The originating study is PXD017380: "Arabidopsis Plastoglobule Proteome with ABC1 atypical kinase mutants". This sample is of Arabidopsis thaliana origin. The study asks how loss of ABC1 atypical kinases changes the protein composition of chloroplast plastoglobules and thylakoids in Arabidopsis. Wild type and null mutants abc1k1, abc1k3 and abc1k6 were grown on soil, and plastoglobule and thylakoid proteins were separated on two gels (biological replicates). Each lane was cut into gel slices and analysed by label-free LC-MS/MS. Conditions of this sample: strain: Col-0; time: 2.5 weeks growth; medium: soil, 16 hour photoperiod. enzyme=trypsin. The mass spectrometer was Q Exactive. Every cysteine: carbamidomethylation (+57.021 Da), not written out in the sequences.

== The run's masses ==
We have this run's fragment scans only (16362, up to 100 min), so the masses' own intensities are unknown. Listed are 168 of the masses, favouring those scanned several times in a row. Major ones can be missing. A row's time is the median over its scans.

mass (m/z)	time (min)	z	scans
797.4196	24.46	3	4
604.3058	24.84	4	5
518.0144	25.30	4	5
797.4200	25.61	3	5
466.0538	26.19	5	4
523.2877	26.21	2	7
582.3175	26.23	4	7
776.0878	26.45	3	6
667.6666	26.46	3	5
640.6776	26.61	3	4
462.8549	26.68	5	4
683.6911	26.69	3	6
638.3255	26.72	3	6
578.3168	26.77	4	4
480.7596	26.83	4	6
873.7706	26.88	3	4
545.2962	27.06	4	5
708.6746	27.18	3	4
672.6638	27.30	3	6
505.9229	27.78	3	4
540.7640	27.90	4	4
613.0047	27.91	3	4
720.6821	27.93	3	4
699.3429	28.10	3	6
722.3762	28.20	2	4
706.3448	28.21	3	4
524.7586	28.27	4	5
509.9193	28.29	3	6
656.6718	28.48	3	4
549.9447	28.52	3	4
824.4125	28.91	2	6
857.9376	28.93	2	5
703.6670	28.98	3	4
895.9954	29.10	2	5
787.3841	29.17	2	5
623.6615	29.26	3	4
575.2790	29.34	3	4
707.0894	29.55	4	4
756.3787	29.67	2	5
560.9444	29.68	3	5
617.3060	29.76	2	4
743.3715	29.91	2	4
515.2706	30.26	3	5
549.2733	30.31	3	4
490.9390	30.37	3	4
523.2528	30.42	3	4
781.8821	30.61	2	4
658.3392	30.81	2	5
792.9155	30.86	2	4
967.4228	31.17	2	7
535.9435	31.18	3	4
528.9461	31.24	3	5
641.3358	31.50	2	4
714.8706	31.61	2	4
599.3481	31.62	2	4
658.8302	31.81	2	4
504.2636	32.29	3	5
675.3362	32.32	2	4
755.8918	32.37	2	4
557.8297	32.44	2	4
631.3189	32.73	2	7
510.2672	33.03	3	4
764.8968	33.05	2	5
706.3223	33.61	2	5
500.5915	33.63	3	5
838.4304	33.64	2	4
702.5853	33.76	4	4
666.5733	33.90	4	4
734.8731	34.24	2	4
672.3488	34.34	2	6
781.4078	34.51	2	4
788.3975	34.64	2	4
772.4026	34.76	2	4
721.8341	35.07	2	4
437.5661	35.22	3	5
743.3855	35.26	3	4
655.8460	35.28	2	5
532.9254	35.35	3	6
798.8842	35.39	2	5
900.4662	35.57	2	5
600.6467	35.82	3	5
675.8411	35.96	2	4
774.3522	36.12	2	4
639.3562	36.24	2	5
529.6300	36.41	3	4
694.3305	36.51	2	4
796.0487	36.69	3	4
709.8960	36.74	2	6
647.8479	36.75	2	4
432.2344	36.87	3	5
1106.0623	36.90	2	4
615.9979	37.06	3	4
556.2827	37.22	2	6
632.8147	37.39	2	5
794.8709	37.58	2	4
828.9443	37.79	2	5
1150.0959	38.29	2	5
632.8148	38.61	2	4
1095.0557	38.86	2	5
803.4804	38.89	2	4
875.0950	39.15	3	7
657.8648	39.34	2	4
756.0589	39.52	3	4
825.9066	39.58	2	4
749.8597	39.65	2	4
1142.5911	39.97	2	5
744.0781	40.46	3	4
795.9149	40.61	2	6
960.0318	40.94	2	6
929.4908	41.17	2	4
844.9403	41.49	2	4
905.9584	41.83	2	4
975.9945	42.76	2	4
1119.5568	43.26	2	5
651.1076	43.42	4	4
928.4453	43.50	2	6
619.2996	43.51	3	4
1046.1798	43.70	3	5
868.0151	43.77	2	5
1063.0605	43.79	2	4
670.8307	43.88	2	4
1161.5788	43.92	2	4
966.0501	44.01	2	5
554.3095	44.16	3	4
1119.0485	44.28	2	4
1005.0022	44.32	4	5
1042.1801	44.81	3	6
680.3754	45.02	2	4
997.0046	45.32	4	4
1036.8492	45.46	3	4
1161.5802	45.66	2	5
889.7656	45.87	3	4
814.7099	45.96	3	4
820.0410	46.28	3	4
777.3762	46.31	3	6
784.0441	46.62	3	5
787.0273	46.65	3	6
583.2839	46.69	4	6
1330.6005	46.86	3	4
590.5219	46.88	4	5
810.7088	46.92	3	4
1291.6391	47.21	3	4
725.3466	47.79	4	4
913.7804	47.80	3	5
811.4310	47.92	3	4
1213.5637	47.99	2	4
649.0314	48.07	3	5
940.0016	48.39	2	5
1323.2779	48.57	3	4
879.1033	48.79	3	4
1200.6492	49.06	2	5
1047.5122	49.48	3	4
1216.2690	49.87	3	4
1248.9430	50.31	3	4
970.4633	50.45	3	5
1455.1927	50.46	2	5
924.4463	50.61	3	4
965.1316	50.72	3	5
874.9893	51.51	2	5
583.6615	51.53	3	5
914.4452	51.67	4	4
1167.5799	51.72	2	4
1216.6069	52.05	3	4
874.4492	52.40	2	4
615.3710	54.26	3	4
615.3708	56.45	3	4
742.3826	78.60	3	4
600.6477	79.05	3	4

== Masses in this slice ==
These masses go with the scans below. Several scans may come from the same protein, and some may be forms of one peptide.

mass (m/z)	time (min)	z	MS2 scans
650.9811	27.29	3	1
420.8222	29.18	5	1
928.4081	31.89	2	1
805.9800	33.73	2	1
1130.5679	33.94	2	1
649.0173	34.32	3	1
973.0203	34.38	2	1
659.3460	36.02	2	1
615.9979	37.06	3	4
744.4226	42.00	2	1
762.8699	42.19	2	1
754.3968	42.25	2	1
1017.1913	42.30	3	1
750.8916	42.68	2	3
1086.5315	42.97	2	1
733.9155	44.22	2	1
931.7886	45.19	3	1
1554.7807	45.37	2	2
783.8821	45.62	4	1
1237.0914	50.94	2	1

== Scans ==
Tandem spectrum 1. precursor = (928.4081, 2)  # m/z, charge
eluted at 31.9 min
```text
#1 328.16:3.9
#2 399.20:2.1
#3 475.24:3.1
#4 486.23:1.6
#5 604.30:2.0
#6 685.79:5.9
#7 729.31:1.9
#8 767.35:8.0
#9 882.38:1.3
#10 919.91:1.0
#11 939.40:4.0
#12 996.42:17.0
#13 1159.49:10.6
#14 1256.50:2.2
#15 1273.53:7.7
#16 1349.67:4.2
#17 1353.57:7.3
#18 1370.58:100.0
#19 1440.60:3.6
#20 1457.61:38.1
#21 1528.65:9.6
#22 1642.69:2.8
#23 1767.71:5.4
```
Interpretation: VNNASPNYGGDYEWNR
Reliability: confident
From: Single-stranded DNA-binding protein WHY1, chloroplastic (WHY1, Q9M9S3)
Peak assignments: 328.16 (b3); 399.20 (b4); 475.24 (y3); 486.23 (b5); 685.79 (y11^2); 729.31 (y12^2); 767.35 (y5); 882.38 (y6); 939.40 (y7); 996.42 (y8); 1159.49 (y9); 1256.50 (y10-NH3); 1273.53 (y10); 1353.57 (y11-NH3); 1370.58 (y11); 1440.60 (y12-NH3); 1457.61 (y12); 1528.65 (y13); 1642.69 (y14)

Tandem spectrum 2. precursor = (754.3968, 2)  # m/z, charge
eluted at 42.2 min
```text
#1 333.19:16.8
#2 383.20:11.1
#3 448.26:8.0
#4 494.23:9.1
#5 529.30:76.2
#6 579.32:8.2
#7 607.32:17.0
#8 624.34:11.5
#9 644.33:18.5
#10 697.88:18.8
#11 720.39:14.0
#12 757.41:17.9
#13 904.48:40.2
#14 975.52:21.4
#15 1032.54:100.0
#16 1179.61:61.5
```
Interpretation: LGSAFGAFLDPVADK
Reliability: confident
From: CDP-diacylglycerol--glycerol-3-phosphate 3-phosphatidyltransferase 1, chloroplastic/mitochondrial (PGPS1, O80952)
Peak assignments: 529.30 (y5); 644.33 (y6); 757.41 (y7); 904.48 (y8); 975.52 (y9); 1032.54 (y10); 1179.61 (y11)

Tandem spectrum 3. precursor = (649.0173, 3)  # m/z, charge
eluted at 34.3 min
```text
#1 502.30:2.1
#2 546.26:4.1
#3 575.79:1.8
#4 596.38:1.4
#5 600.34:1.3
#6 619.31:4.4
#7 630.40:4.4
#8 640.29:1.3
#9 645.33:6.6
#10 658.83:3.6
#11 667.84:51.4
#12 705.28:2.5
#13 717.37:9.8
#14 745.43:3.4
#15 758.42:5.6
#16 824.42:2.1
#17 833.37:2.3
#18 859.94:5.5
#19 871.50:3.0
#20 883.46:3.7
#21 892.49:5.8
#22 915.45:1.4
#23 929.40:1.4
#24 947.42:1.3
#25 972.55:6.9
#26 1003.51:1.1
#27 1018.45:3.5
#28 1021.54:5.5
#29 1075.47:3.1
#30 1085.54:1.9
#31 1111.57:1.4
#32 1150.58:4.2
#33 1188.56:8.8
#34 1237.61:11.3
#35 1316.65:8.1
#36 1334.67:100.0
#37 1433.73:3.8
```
Interpretation: IIADVVPSEEFDKNAGIK
Reliability: confident
From: ATP-dependent Clp protease proteolytic subunit-related protein 3, chloroplastic (CLPR3, Q8L770)
Peak assignments: 502.30 (y5); 575.79 (y10^2); 619.31 (y11^2); 630.40 (y6); 658.83 (y12-H2O^2); 667.84 (y12^2); 705.28 (PSEEFD internal); 717.37 (y13^2); 745.43 (y7); 824.42 (y15^2); 859.94 (y16^2); 892.49 (y8); 1003.51 (y9-H2O); 1021.54 (y9); 1150.58 (y10); 1237.61 (y11); 1316.65 (y12-H2O); 1334.67 (y12); 1433.73 (y13)
Another precursor seems to contribute: YYTLIVGANER/2 at m/z 649.84, with 546.26 (y5); 645.33 (y6); 758.42 (y7); 871.50 (y8); 972.55 (y9)

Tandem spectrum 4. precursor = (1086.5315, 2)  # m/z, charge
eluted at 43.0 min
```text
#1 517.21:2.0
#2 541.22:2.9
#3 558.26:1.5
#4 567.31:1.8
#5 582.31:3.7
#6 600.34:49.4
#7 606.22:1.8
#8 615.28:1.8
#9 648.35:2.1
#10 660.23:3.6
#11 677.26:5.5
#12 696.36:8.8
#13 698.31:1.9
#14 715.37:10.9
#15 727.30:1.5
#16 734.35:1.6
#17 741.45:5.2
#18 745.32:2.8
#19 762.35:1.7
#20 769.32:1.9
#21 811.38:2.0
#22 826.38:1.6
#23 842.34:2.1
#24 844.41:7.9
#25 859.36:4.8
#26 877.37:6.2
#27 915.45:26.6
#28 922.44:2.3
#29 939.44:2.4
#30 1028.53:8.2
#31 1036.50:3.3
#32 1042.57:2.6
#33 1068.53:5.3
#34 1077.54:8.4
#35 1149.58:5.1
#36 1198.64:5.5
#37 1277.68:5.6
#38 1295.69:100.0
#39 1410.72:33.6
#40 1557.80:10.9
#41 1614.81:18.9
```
Interpretation: KVEDTKPKTHMDFGYTM[Oxidation]K
Reliability: tentative
From: Uncharacterized protein (AN1_LOCUS14580, A0A654FDI1), if the peptide is right
Peak assignments: 541.22 (y4-NH3); 558.26 (y4); 615.28 (y5); 648.35 (b11^2); 745.32 (y6-NH3); 762.35 (y6); 859.36 (y7-H2O); 877.37 (y7); 1077.54 (precursor-H2O^2); 1277.68 (b11-H2O); 1295.69 (b11); 1410.72 (b12); 1557.80 (b13); 1614.81 (b14)

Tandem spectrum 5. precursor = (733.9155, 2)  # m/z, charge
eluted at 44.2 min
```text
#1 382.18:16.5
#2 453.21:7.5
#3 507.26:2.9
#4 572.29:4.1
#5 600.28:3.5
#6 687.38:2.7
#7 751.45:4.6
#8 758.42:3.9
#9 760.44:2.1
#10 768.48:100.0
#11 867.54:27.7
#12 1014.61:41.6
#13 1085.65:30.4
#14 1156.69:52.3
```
Interpretation: YFAAFVPLVNGLR
Reliability: fairly confident
From: Phytol kinase 1, chloroplastic (VTE5, Q9LZ76)
Peak assignments: 382.18 (b3); 453.21 (b4); 751.45 (y7-NH3); 768.48 (y7); 867.54 (y8); 1014.61 (y9); 1085.65 (y10); 1156.69 (y11)

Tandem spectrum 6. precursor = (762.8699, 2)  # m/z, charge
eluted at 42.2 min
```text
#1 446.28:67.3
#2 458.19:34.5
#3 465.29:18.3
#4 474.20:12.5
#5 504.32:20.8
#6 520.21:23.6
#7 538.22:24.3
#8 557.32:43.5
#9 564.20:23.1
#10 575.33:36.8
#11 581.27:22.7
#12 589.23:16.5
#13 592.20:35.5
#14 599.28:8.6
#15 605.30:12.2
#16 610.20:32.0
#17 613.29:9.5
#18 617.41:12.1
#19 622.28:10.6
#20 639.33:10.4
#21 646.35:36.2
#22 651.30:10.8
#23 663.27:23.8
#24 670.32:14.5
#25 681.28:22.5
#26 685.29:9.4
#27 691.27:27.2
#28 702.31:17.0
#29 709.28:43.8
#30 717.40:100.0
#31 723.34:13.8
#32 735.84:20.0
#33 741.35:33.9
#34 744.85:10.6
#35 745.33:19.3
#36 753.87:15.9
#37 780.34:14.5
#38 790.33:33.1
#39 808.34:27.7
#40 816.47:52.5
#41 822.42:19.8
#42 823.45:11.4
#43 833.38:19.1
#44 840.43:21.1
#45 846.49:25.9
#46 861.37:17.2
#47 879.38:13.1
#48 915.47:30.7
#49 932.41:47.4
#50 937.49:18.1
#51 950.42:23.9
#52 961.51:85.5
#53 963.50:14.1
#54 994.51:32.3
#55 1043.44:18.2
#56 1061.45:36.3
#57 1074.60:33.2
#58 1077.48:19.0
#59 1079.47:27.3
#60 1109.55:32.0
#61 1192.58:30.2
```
Interpretation: DALGNDVVAAEWLK and an aluminium ion in place of three protons (+23.958 Da), position not fixed by the fragments
Reliability: tentative
From: Cytochrome b6-f complex iron-sulfur subunit, chloroplastic (petC, Q9ZR03), if the peptide is right
Peak assignments: 446.28 (y3); 557.32 (y4-H2O); 575.33 (y4); 592.20 (b6-H2O); 610.20 (b6); 646.35 (y5); 681.28 (a7); 691.27 (b7-H2O); 709.28 (b7); 717.40 (y6); 753.87 (precursor-H2O^2); 790.33 (b8-H2O); 808.34 (b8); 816.47 (y7); 861.37 (b9-H2O); 879.38 (b9); 932.41 (b10-H2O); 950.42 (b10); 1061.45 (b11-H2O); 1079.47 (b11)

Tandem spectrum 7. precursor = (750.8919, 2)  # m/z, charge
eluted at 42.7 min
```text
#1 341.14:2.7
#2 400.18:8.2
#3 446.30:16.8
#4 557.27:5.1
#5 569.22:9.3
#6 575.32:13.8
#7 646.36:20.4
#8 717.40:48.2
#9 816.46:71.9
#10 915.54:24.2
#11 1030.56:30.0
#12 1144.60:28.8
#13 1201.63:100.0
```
Interpretation: DALGNDVVAAEWLK
Reliability: confident
From: Cytochrome b6-f complex iron-sulfur subunit, chloroplastic (petC, Q9ZR03)
Peak assignments: 569.22 (b6-NH3); 575.32 (y4); 646.36 (y5); 717.40 (y6); 816.46 (y7); 915.54 (y8); 1030.56 (y9); 1144.60 (y10); 1201.63 (y11)

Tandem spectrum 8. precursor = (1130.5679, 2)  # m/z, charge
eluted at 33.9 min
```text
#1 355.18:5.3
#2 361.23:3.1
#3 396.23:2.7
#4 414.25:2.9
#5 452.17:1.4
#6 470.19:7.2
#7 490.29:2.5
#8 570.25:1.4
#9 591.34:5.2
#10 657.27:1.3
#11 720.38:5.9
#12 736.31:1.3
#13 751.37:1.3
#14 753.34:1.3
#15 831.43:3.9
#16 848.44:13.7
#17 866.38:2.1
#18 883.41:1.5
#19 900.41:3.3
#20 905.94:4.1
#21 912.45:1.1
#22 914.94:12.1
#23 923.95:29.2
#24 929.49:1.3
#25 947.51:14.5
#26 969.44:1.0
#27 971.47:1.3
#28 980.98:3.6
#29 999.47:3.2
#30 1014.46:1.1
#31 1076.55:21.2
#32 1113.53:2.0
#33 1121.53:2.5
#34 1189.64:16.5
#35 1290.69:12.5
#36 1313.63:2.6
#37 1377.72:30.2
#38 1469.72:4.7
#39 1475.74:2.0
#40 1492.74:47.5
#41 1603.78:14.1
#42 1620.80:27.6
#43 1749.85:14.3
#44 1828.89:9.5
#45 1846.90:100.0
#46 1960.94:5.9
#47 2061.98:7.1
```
Interpretation: VVTNPEQDSTLEVQETETLK
Reliability: leaning
Runners-up: VVTNPEQDSTLEVQETETIK [doubtful]
Mass alone cannot separate the I and L versions.
From: NAD(P)H-quinone oxidoreductase subunit M, chloroplastic (ndhM, Q2V2S7)
Peak assignments, assuming the first: 470.19 (PEQD internal); 490.29 (y4); 591.34 (y5); 720.38 (y6); 751.37 (b7-NH3); 848.44 (y7); 914.94 (y16-H2O^2); 923.95 (y16^2); 947.51 (y8); 980.98 (y17^2); 1076.55 (y9); 1189.64 (y10); 1290.69 (y11); 1313.63 (b12); 1377.72 (y12); 1492.74 (y13); 1603.78 (y14-NH3); 1620.80 (y14); 1749.85 (y15); 1828.89 (y16-H2O); 1846.90 (y16); 1960.94 (y17); 2061.98 (y18)

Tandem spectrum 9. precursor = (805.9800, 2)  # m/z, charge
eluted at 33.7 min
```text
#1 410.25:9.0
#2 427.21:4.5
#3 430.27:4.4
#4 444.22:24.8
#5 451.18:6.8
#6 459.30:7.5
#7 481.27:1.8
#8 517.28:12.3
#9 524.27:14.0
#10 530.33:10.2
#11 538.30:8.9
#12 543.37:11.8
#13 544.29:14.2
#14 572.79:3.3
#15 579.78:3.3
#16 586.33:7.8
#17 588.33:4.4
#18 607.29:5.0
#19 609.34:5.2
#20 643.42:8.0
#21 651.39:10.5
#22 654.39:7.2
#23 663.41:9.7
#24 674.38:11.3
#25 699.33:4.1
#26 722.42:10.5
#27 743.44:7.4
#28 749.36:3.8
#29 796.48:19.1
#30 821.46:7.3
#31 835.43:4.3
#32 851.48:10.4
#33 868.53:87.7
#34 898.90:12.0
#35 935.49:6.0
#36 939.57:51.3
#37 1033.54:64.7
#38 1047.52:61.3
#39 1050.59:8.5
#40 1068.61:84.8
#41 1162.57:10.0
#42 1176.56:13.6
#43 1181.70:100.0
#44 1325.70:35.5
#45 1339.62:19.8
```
Interpretation: unidentified

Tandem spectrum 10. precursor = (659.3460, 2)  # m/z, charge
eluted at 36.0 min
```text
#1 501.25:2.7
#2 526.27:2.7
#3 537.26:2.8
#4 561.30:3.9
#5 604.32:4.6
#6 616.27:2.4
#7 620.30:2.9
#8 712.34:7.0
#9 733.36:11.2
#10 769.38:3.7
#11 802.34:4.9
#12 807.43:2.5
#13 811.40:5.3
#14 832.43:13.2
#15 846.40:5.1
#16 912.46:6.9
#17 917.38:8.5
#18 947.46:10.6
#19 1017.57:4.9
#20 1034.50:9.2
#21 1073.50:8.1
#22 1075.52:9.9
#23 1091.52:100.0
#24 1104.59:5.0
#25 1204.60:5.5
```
Interpretation: LIGSDVEH[Oxidation]YIR
Reliability: leaning
From: NAD(P)H-quinone oxidoreductase subunit M, chloroplastic (ndhM, Q2V2S7), if the peptide is right
Peak assignments: 537.26 (y9-H2O^2); 604.32 (y4); 733.36 (y5); 832.43 (y6); 947.46 (y7); 1034.50 (y8); 1073.50 (y9-H2O); 1091.52 (y9); 1204.60 (y10)

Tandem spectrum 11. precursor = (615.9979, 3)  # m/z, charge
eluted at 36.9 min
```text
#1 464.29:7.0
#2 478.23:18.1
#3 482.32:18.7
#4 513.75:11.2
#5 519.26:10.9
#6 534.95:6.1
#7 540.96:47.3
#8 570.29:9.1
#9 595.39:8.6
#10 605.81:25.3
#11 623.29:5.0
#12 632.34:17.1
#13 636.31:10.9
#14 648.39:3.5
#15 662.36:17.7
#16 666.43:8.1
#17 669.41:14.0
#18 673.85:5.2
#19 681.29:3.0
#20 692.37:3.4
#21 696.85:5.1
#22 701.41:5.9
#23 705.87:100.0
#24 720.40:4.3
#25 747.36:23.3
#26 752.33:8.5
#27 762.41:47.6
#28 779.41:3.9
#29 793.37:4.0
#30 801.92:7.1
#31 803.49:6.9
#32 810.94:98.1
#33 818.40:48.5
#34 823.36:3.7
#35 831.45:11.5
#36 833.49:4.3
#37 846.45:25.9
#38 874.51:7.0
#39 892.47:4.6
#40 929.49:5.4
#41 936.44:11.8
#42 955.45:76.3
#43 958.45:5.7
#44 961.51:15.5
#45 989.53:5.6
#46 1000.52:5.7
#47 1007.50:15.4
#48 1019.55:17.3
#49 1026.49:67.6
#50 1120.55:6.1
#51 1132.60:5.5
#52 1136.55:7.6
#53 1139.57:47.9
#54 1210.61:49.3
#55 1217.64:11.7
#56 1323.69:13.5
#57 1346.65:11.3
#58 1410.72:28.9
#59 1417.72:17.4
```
Interpretation: GPAPLSLALAHADIDEAGK
Reliability: confident
From: Cytochrome b6-f complex iron-sulfur subunit, chloroplastic (petC, Q9ZR03)
Peak assignments: 478.23 (y9^2); 513.75 (y10^2); 540.96 (y16^3); 570.29 (y11^2); 595.39 (PLSLAL internal); 605.81 (y12^2); 662.36 (y13^2); 696.85 (y14-H2O^2); 705.87 (y14^2); 747.36 (y7); 762.41 (y15^2); 801.92 (y16-H2O^2); 810.94 (y16^2); 818.40 (y8); 846.45 (y17^2); 955.45 (y9); 1026.49 (y10); 1139.57 (y11); 1210.61 (y12); 1323.69 (y13); 1410.72 (y14)

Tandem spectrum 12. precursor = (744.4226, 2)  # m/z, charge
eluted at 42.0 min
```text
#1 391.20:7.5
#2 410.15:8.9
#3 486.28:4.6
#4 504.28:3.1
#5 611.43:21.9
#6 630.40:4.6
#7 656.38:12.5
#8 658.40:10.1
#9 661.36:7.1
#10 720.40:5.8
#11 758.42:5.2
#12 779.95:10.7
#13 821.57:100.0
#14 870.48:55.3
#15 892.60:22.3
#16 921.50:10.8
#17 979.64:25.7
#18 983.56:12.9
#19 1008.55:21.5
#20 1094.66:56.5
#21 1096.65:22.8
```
Interpretation: VFM[Oxidation]DSAPIPLLLR
Reliability: fairly confident
From: RHOMBOID-like protein 10, chloroplastic (RBL10, F4ICF4)
Peak assignments: 611.43 (y5); 821.57 (y7); 892.60 (y8); 979.64 (y9); 1094.66 (y10)

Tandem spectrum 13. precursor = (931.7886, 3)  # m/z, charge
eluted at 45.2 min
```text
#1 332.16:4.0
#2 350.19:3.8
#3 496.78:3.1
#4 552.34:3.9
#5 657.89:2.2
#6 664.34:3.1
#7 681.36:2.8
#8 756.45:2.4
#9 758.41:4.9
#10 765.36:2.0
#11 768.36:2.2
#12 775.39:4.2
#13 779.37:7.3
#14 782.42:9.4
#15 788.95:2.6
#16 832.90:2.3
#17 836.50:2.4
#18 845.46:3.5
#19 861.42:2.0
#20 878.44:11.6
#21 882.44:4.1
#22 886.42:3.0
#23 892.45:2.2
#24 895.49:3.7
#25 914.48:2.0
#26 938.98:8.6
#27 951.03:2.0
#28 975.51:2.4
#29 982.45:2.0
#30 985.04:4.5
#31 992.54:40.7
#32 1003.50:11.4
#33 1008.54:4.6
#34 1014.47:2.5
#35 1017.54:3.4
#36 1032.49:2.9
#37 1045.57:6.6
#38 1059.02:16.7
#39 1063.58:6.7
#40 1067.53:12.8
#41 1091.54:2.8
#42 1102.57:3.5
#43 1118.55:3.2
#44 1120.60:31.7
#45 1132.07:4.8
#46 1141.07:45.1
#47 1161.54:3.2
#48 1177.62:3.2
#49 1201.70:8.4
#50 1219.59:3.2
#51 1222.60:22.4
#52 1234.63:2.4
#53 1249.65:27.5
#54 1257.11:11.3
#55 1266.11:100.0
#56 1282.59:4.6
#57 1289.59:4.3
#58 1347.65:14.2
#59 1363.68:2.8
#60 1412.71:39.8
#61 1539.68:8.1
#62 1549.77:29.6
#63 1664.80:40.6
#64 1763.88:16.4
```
Interpretation: VYSYFQELVDHYEGAPLTEYTLR
Reliability: confident
From: NAD(P)H-quinone oxidoreductase subunit M, chloroplastic (ndhM, Q2V2S7)
Peak assignments: 332.16 (b3-H2O); 496.78 (y8^2); 681.36 (y5); 775.39 (y13^2); 782.42 (y6); 832.90 (y14^2); 882.44 (y15^2); 895.49 (y7); 938.98 (y16^2); 975.51 (y8-NH3); 992.54 (y8); 1003.50 (y17^2); 1045.57 (y9-H2O); 1059.02 (y18-NH3^2); 1063.58 (y9); 1067.53 (y18^2); 1120.60 (y10); 1132.07 (y19-H2O^2); 1141.07 (y19^2); 1222.60 (y20^2); 1249.65 (y11); 1257.11 (y21-H2O^2); 1266.11 (y21^2); 1347.65 (y22^2); 1412.71 (y12); 1549.77 (y13); 1664.80 (y14); 1763.88 (y15)

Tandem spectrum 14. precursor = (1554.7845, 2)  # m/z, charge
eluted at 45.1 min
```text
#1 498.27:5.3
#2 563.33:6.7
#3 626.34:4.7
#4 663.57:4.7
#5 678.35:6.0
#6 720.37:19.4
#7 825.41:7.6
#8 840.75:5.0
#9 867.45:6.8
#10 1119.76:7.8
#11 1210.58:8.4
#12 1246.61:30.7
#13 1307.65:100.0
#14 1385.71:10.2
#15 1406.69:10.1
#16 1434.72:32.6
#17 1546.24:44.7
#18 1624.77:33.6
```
Interpretation: GPSPPVGFQVAANYVAM[Oxidation]VPSGQIFDSSLEK
Reliability: tentative
From: Peptidyl-prolyl cis-trans isomerase FKBP16-3, chloroplastic (FKBP16-3, O22870), if the peptide is right
Peak assignments: 498.27 (PPVGF internal); 825.41 (y7); 867.45 (b9); 1210.58 (y11); 1307.65 (y12); 1385.71 (y26^2); 1406.69 (y13); 1546.24 (precursor-NH3^2); 1624.77 (y15)

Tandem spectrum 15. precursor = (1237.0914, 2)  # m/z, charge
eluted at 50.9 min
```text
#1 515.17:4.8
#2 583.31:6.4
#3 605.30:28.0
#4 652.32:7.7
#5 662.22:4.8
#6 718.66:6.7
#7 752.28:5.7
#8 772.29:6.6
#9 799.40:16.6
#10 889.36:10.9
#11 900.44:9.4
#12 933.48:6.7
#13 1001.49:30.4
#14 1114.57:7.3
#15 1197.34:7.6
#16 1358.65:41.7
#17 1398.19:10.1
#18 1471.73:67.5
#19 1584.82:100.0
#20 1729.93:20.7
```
Interpretation: DSGDGTEQVLLDELTTFNDYIK
Reliability: fairly confident
From: Valyl-tRNA synthetase (AT9943_LOCUS19329, A0A7G2F850)
Peak assignments: 515.17 (b6-H2O); 652.32 (y5); 662.22 (b7); 772.29 (b8-H2O); 799.40 (y6); 889.36 (b9); 900.44 (y7); 1001.49 (y8); 1114.57 (y9); 1358.65 (y11); 1471.73 (y12); 1584.82 (y13)

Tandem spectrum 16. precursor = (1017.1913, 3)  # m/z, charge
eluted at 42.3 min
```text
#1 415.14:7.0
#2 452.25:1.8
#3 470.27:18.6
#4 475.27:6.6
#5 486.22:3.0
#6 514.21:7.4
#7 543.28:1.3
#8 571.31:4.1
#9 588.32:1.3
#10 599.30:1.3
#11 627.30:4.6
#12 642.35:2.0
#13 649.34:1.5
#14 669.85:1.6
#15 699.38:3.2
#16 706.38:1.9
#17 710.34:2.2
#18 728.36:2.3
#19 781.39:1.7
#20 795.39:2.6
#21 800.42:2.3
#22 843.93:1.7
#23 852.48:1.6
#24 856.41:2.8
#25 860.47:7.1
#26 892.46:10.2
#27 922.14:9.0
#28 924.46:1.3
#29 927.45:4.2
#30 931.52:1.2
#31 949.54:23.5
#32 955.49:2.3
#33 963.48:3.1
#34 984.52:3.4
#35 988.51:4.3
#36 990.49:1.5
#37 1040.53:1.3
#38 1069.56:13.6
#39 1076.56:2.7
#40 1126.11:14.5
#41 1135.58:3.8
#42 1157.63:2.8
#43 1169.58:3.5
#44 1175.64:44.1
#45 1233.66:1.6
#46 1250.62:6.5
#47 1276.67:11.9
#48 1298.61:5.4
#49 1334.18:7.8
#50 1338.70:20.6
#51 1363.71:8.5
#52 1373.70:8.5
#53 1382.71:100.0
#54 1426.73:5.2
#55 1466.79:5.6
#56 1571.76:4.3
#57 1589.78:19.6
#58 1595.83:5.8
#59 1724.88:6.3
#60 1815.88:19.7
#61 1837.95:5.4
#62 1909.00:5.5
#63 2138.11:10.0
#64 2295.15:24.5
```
Interpretation: WVPDSDVITQALEEKYPEPPLATPPEK
Reliability: confident
From: Valyl-tRNA synthetase (AT9943_LOCUS19329, A0A7G2F850)
Peak assignments: 415.14 (PDSD internal); 452.25 (y4-H2O); 470.27 (y4); 475.27 (y9^2); 514.21 (PDSDV internal); 571.31 (y5); 588.32 (y11^2); 627.30 (PDSDVI internal); 642.35 (y6); 669.85 (y12^2); 852.48 (y8); 922.14 (y25^3); 931.52 (y9-H2O); 949.54 (y9); 1069.56 (y19^2); 1126.11 (y20^2); 1157.63 (y11-H2O); 1175.64 (y11); 1276.67 (y23^2); 1334.18 (y24^2); 1338.70 (y12); 1373.70 (y25-H2O^2); 1382.71 (y25^2); 1466.79 (y13); 1595.83 (y14); 1724.88 (y15); 1837.95 (y16); 1909.00 (y17); 2138.11 (y19); 2295.15 (b20)

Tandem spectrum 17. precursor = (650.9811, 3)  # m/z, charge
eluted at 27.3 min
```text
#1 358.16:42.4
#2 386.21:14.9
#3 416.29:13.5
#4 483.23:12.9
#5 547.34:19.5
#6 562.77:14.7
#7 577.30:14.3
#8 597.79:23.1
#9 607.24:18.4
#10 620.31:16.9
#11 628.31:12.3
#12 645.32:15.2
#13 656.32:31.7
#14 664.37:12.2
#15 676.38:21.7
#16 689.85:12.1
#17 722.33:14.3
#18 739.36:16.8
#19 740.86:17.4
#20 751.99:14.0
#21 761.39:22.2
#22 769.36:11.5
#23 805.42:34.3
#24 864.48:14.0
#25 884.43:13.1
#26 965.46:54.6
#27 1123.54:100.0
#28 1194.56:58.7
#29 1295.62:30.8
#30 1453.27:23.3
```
Interpretation: GHYLNATAGTCEEMIKR
Reliability: tentative
Runners-up: GHYLNATAGTCEEMLKR [tentative]
Mass alone cannot separate the I and L versions.
From: Ribulose bisphosphate carboxylase large chain (rbcL, O03042) (or a close relative)
Peak assignments, assuming the first: 358.16 (b3); 416.29 (y3); 483.23 (y7^2); 547.34 (y4); 597.79 (y10^2); 645.32 (precursor-NH3^3); 656.32 (b6); 676.38 (y5); 739.36 (b7-H2O); 740.86 (y13^2); 805.42 (y6); 965.46 (y7); 1123.54 (y9); 1194.56 (y10); 1295.62 (y11)

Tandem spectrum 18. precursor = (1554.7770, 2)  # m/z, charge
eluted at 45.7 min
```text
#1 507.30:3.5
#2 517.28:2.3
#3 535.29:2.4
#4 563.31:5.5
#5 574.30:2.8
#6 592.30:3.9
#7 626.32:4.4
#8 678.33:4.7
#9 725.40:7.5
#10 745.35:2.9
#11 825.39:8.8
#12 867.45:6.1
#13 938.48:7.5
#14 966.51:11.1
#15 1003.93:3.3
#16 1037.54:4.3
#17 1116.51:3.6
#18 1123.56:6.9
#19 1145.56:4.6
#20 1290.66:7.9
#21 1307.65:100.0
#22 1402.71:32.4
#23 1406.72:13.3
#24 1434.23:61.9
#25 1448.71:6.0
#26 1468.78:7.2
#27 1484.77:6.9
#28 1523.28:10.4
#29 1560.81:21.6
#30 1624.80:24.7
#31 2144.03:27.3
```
Interpretation: GPSPPVGFQVAANYVAM[Oxidation]VPSGQIFDSSLEK
Reliability: fairly confident
From: Peptidyl-prolyl cis-trans isomerase FKBP16-3, chloroplastic (FKBP16-3, O22870)
Peak assignments: 517.28 (b6-H2O); 535.29 (b6); 563.31 (y5); 574.30 (b7-H2O); 678.33 (y6); 825.39 (y7); 938.48 (y8); 966.51 (b10); 1037.54 (b11); 1123.56 (y10); 1307.65 (y12); 1406.72 (y13); 1434.23 (y27^2); 1484.77 (b15); 1624.80 (y15)

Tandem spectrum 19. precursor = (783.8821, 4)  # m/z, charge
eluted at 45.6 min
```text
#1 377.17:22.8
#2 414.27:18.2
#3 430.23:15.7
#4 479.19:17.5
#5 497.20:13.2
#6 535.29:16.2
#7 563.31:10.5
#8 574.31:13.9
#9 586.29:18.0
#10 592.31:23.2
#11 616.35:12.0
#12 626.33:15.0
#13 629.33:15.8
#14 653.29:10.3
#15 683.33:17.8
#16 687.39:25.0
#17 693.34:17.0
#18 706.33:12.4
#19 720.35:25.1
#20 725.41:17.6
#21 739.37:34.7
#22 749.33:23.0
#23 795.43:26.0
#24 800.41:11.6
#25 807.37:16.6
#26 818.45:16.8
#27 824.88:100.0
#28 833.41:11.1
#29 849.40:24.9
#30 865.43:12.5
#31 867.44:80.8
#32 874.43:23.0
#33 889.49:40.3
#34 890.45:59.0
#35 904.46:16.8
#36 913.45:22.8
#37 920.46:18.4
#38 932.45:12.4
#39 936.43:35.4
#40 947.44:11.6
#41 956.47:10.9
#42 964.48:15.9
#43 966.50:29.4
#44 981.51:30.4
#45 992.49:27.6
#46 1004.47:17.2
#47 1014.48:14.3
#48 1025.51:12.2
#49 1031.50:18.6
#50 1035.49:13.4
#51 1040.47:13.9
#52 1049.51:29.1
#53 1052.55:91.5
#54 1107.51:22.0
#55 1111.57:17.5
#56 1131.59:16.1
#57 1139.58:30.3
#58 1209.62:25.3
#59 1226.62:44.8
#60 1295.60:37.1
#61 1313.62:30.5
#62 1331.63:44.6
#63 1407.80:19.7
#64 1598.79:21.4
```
Interpretation: GPSPPVGFQVAANYVAM[Oxidation]VPSGQIFDSSLEK plus an aluminium ion in place of three protons (+23.958 Da), site not determined
Reliability: tentative
From: Peptidyl-prolyl cis-trans isomerase FKBP16-3, chloroplastic (FKBP16-3, O22870), if the peptide is right
Peak assignments: 535.29 (b6); 563.31 (y5); 574.31 (b7-H2O); 592.31 (b7); 626.33 (PPVGFQ internal); 739.37 (b8); 824.88 (y15^2); 867.44 (b9); 874.43 (y16^2); 947.44 (y17-NH3^2); 966.50 (b10); 1004.47 (y18-NH3^2); 1313.62 (y12-H2O); 1331.63 (y12)

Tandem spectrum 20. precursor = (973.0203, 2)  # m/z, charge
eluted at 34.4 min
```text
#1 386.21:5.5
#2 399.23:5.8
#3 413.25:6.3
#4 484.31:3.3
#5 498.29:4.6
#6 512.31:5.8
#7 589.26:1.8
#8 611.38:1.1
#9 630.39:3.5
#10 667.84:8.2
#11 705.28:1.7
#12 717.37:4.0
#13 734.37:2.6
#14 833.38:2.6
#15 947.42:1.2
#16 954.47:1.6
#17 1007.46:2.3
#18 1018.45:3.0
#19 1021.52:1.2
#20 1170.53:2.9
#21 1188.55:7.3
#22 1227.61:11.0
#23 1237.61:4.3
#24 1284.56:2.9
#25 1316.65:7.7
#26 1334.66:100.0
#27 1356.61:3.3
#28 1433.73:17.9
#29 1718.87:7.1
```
Same neutral mass as scan 3, in a different charge state and at about the same time. Recurring here: scan 3's y6, y9, y11, y12, y12^2, y13 and y13^2.
Interpretation: IIADVVPSEEFDKNAGIK
Reliability: fairly confident
From: ATP-dependent Clp protease proteolytic subunit-related protein 3, chloroplastic (CLPR3, Q8L770)
Peak assignments: 399.23 (IADV internal); 413.25 (b4); 512.31 (b5); 611.38 (b6); 630.39 (y6); 667.84 (y12^2); 705.28 (PSEEFD internal); 717.37 (y13^2); 1021.52 (y9); 1237.61 (y11); 1316.65 (y12-H2O); 1334.66 (y12); 1433.73 (y13); 1718.87 (y16)

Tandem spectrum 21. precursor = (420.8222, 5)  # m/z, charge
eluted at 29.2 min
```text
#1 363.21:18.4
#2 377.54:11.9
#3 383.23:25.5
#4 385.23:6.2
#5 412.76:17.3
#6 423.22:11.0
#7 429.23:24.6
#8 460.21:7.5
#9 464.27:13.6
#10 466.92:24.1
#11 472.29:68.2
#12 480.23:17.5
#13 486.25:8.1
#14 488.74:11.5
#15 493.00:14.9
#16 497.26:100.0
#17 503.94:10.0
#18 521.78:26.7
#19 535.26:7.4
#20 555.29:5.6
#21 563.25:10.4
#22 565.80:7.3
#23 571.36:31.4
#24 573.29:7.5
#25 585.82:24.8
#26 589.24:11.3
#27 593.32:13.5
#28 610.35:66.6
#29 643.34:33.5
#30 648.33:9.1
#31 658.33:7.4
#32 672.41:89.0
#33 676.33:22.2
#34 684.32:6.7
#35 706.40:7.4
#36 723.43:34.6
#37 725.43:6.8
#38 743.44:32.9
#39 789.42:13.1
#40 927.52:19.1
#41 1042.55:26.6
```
Interpretation: LKEDSEIDKDGFLINHAR
Reliability: confident
From: UPF0548 protein At2g17695 (At2g17695, Q8GXB1)
Peak assignments: 429.23 (y11^3); 460.21 (KEDS internal); 466.92 (y12^3); 480.23 (y4-NH3); 486.25 (b4); 497.26 (y4); 521.78 (y9^2); 573.29 (b5); 585.82 (y10^2); 593.32 (y5-NH3); 610.35 (y5); 643.34 (y11^2); 684.32 (b6-H2O); 706.40 (y6-NH3); 723.43 (y6); 927.52 (y8); 1042.55 (y9)

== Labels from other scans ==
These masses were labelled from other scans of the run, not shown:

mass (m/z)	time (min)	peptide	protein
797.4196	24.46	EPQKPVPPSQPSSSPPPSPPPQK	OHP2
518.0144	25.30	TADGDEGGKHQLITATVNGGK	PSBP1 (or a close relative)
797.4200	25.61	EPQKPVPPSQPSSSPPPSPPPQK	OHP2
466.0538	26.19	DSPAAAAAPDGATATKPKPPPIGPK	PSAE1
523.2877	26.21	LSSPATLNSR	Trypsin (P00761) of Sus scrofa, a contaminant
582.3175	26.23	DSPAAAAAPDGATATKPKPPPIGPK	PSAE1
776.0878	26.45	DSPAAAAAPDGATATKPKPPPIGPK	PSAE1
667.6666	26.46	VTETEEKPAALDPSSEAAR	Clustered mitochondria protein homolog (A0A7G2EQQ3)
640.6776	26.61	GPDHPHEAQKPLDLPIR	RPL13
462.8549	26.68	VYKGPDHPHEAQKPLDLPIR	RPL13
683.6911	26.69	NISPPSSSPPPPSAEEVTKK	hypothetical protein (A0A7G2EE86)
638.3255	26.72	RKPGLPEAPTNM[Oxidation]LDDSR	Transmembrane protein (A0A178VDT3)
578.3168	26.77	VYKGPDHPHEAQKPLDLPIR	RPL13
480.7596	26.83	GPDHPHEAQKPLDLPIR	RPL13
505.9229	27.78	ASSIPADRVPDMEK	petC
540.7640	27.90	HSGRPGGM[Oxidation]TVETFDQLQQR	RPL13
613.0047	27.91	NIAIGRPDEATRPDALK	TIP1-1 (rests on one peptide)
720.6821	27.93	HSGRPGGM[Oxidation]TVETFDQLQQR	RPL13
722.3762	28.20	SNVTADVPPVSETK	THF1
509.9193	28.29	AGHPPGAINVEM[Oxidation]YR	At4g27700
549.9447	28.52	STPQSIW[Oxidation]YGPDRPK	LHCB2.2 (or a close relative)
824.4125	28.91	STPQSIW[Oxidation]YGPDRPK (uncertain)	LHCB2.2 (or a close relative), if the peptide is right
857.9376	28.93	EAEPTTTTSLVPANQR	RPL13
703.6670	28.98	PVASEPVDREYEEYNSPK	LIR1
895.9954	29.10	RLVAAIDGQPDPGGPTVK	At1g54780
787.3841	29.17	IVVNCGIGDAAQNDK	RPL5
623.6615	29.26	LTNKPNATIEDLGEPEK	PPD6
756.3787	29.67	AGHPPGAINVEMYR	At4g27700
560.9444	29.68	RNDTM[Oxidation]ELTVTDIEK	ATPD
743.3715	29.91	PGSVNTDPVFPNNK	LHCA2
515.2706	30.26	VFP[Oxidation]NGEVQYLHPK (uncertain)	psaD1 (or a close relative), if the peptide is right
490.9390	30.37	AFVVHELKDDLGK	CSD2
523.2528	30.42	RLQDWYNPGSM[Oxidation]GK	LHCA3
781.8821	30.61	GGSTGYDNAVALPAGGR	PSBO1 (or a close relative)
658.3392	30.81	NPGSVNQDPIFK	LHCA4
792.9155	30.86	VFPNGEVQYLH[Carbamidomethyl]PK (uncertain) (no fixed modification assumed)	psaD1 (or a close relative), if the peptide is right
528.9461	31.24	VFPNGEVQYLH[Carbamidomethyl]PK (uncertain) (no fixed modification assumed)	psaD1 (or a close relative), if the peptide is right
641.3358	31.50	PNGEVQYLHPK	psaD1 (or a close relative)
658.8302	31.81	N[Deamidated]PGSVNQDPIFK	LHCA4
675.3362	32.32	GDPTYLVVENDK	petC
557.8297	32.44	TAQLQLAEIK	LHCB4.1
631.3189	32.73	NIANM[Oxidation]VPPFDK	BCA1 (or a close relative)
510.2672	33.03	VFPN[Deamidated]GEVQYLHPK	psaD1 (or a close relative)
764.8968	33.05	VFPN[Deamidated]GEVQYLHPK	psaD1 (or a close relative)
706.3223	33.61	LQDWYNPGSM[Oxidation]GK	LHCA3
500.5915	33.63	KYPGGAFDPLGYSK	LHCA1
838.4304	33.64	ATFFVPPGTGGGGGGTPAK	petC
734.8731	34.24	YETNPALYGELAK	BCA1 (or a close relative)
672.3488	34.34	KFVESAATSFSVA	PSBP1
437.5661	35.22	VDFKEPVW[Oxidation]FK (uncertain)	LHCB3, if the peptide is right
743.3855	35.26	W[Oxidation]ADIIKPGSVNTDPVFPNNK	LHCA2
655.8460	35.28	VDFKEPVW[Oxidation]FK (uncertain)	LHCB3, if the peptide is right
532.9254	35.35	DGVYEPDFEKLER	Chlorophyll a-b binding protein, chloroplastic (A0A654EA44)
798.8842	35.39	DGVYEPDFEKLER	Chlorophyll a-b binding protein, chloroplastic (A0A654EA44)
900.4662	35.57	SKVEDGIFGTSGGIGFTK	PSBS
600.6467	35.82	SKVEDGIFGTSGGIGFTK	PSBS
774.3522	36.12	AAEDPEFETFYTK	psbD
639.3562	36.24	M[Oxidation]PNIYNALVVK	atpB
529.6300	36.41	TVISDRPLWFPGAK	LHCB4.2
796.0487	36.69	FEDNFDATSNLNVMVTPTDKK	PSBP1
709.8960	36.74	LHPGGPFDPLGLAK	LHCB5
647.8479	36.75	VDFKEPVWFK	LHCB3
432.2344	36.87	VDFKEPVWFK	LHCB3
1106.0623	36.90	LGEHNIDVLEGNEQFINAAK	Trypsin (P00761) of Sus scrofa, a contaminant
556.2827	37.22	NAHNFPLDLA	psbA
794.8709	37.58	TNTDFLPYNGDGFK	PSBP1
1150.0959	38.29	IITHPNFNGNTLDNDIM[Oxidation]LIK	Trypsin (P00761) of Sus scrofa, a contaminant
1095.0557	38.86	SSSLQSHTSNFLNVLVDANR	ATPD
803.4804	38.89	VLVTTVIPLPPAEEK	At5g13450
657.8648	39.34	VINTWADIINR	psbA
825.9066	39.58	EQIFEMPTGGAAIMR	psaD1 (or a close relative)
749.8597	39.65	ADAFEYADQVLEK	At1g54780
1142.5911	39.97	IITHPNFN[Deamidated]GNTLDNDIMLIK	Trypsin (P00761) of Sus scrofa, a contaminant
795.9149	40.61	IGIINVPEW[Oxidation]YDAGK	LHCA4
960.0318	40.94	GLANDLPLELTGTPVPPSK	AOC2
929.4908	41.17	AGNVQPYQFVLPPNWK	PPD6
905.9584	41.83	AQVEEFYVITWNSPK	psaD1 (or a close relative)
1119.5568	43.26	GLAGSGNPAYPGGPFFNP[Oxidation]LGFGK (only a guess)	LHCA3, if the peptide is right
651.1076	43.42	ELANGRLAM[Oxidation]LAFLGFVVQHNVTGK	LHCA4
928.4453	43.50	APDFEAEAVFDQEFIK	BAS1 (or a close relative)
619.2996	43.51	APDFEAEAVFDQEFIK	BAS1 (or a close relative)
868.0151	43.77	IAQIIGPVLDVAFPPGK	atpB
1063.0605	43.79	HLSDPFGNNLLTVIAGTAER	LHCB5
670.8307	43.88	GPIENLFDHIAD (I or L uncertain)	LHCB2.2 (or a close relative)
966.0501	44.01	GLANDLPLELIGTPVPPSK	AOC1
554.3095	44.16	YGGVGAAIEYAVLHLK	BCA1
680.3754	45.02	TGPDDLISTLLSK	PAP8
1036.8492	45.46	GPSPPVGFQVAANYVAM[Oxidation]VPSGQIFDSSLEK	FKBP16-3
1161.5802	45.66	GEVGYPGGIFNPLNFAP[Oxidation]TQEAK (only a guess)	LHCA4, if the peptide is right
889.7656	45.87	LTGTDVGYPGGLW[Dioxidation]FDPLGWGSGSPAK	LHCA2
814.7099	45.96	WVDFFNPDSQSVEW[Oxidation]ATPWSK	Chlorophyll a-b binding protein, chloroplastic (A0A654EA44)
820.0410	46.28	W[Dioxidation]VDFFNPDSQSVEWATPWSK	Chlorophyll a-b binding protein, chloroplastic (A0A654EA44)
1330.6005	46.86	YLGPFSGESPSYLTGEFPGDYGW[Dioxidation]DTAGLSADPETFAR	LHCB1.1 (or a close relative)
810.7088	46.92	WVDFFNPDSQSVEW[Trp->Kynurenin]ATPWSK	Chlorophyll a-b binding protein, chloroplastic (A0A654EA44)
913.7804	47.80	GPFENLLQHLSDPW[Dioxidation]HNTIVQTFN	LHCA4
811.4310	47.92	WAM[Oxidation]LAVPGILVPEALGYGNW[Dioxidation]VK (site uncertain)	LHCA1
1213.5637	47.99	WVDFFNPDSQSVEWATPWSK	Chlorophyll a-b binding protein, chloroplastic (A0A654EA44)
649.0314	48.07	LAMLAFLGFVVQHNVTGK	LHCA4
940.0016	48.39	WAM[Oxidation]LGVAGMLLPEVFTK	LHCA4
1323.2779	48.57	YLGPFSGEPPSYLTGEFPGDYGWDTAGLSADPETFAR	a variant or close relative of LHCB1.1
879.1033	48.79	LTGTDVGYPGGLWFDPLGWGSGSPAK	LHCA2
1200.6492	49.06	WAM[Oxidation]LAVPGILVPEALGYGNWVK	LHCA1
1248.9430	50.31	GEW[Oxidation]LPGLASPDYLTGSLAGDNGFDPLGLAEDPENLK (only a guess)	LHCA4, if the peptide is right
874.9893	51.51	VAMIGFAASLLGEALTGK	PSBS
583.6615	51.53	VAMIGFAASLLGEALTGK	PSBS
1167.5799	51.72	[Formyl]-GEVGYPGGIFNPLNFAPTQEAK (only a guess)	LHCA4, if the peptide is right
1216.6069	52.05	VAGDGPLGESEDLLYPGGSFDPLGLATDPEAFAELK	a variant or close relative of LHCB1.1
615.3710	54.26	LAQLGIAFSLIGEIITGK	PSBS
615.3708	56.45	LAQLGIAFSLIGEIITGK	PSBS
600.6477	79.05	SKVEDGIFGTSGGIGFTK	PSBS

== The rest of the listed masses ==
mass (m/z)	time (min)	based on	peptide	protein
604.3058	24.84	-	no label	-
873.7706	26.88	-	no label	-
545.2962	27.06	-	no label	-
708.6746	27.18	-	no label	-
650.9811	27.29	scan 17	GHYLNATAGTCEEMIKR (I or L uncertain)	rbcL (or a close relative)
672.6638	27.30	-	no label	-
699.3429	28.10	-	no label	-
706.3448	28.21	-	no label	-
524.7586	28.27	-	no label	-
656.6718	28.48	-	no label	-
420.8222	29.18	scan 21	LKEDSEIDKDGFLINHAR	At2g17695
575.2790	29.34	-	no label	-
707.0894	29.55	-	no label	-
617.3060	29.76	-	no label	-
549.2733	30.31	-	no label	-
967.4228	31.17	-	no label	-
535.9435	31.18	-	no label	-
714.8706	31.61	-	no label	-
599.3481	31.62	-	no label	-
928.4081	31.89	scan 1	VNNASPNYGGDYEWNR	WHY1
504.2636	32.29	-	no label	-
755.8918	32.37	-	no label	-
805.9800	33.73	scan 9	no label	-
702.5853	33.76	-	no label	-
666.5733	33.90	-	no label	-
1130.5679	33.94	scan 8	VVTNPEQDSTLEVQETETLK (I or L uncertain)	ndhM
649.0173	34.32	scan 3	IIADVVPSEEFDKNAGIK	CLPR3
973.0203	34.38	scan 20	IIADVVPSEEFDKNAGIK	CLPR3
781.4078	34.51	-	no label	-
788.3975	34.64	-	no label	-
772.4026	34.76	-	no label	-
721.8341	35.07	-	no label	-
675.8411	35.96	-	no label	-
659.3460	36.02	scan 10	LIGSDVEH[Oxidation]YIR (uncertain)	ndhM, if the peptide is right
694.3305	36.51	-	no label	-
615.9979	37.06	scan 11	GPAPLSLALAHADIDEAGK	petC
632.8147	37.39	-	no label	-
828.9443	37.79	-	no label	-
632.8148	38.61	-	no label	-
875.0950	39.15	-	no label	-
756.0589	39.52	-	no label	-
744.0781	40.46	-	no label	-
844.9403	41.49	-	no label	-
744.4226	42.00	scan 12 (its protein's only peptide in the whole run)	VFM[Oxidation]DSAPIPLLLR	RBL10 (rests on one peptide)
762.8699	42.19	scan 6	DALGNDVVAAEWLK + an aluminium ion in place of three protons (+23.958 Da) (site open) (only a guess)	petC, if the peptide is right
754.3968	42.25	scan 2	LGSAFGAFLDPVADK	PGPS1
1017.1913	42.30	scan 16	WVPDSDVITQALEEKYPEPPLATPPEK	Valyl-tRNA synthetase (A0A7G2F850)
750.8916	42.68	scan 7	DALGNDVVAAEWLK	petC
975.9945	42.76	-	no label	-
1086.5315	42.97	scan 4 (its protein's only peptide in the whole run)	KVEDTKPKTHMDFGYTM[Oxidation]K (uncertain)	Uncharacterized protein (A0A654FDI1), if the peptide is right (rests on one peptide)
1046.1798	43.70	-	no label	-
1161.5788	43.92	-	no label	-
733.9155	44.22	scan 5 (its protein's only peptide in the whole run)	YFAAFVPLVNGLR	VTE5 (rests on one peptide)
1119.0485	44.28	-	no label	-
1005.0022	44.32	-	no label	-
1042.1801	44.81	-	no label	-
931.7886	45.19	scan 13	VYSYFQELVDHYEGAPLTEYTLR	ndhM
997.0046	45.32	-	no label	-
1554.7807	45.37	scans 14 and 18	GPSPPVGFQVAANYVAM[Oxidation]VPSGQIFDSSLEK	FKBP16-3
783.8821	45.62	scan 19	GPSPPVGFQVAANYVAM[Oxidation]VPSGQIFDSSLEK, carrying an aluminium ion in place of three protons (+23.958 Da) at an undetermined site (only a guess)	FKBP16-3, if the peptide is right
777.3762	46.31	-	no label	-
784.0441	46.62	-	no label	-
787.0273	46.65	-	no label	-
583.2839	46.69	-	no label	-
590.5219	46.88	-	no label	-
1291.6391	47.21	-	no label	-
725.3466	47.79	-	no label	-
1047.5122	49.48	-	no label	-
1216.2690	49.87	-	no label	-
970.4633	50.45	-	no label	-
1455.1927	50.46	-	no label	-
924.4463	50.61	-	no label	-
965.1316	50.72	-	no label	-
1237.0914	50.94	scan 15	DSGDGTEQVLLDELTTFNDYIK	Valyl-tRNA synthetase (A0A7G2F850)
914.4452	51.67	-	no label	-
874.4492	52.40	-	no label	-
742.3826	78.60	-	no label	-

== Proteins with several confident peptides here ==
- Scans 7 and 11: 2 peptides of Cytochrome b6-f complex iron-sulfur subunit, chloroplastic (petC, Q9ZR03). These scans cover residues 107-120 and 191-209 of its 229 residues. Scan 6 may belong here too.
- Scans 8 and 13: 2 peptides of NAD(P)H-quinone oxidoreductase subunit M, chloroplastic (ndhM, Q2V2S7). These scans cover residues 34-53 and 139-161 of its 217 residues. Scan 10 may belong here too.
- Scans 15 and 16: 2 peptides of Valyl-tRNA synthetase (AT9943_LOCUS19329, A0A7G2F850). These scans cover residues 630-656 and 675-696 of its 2462 residues.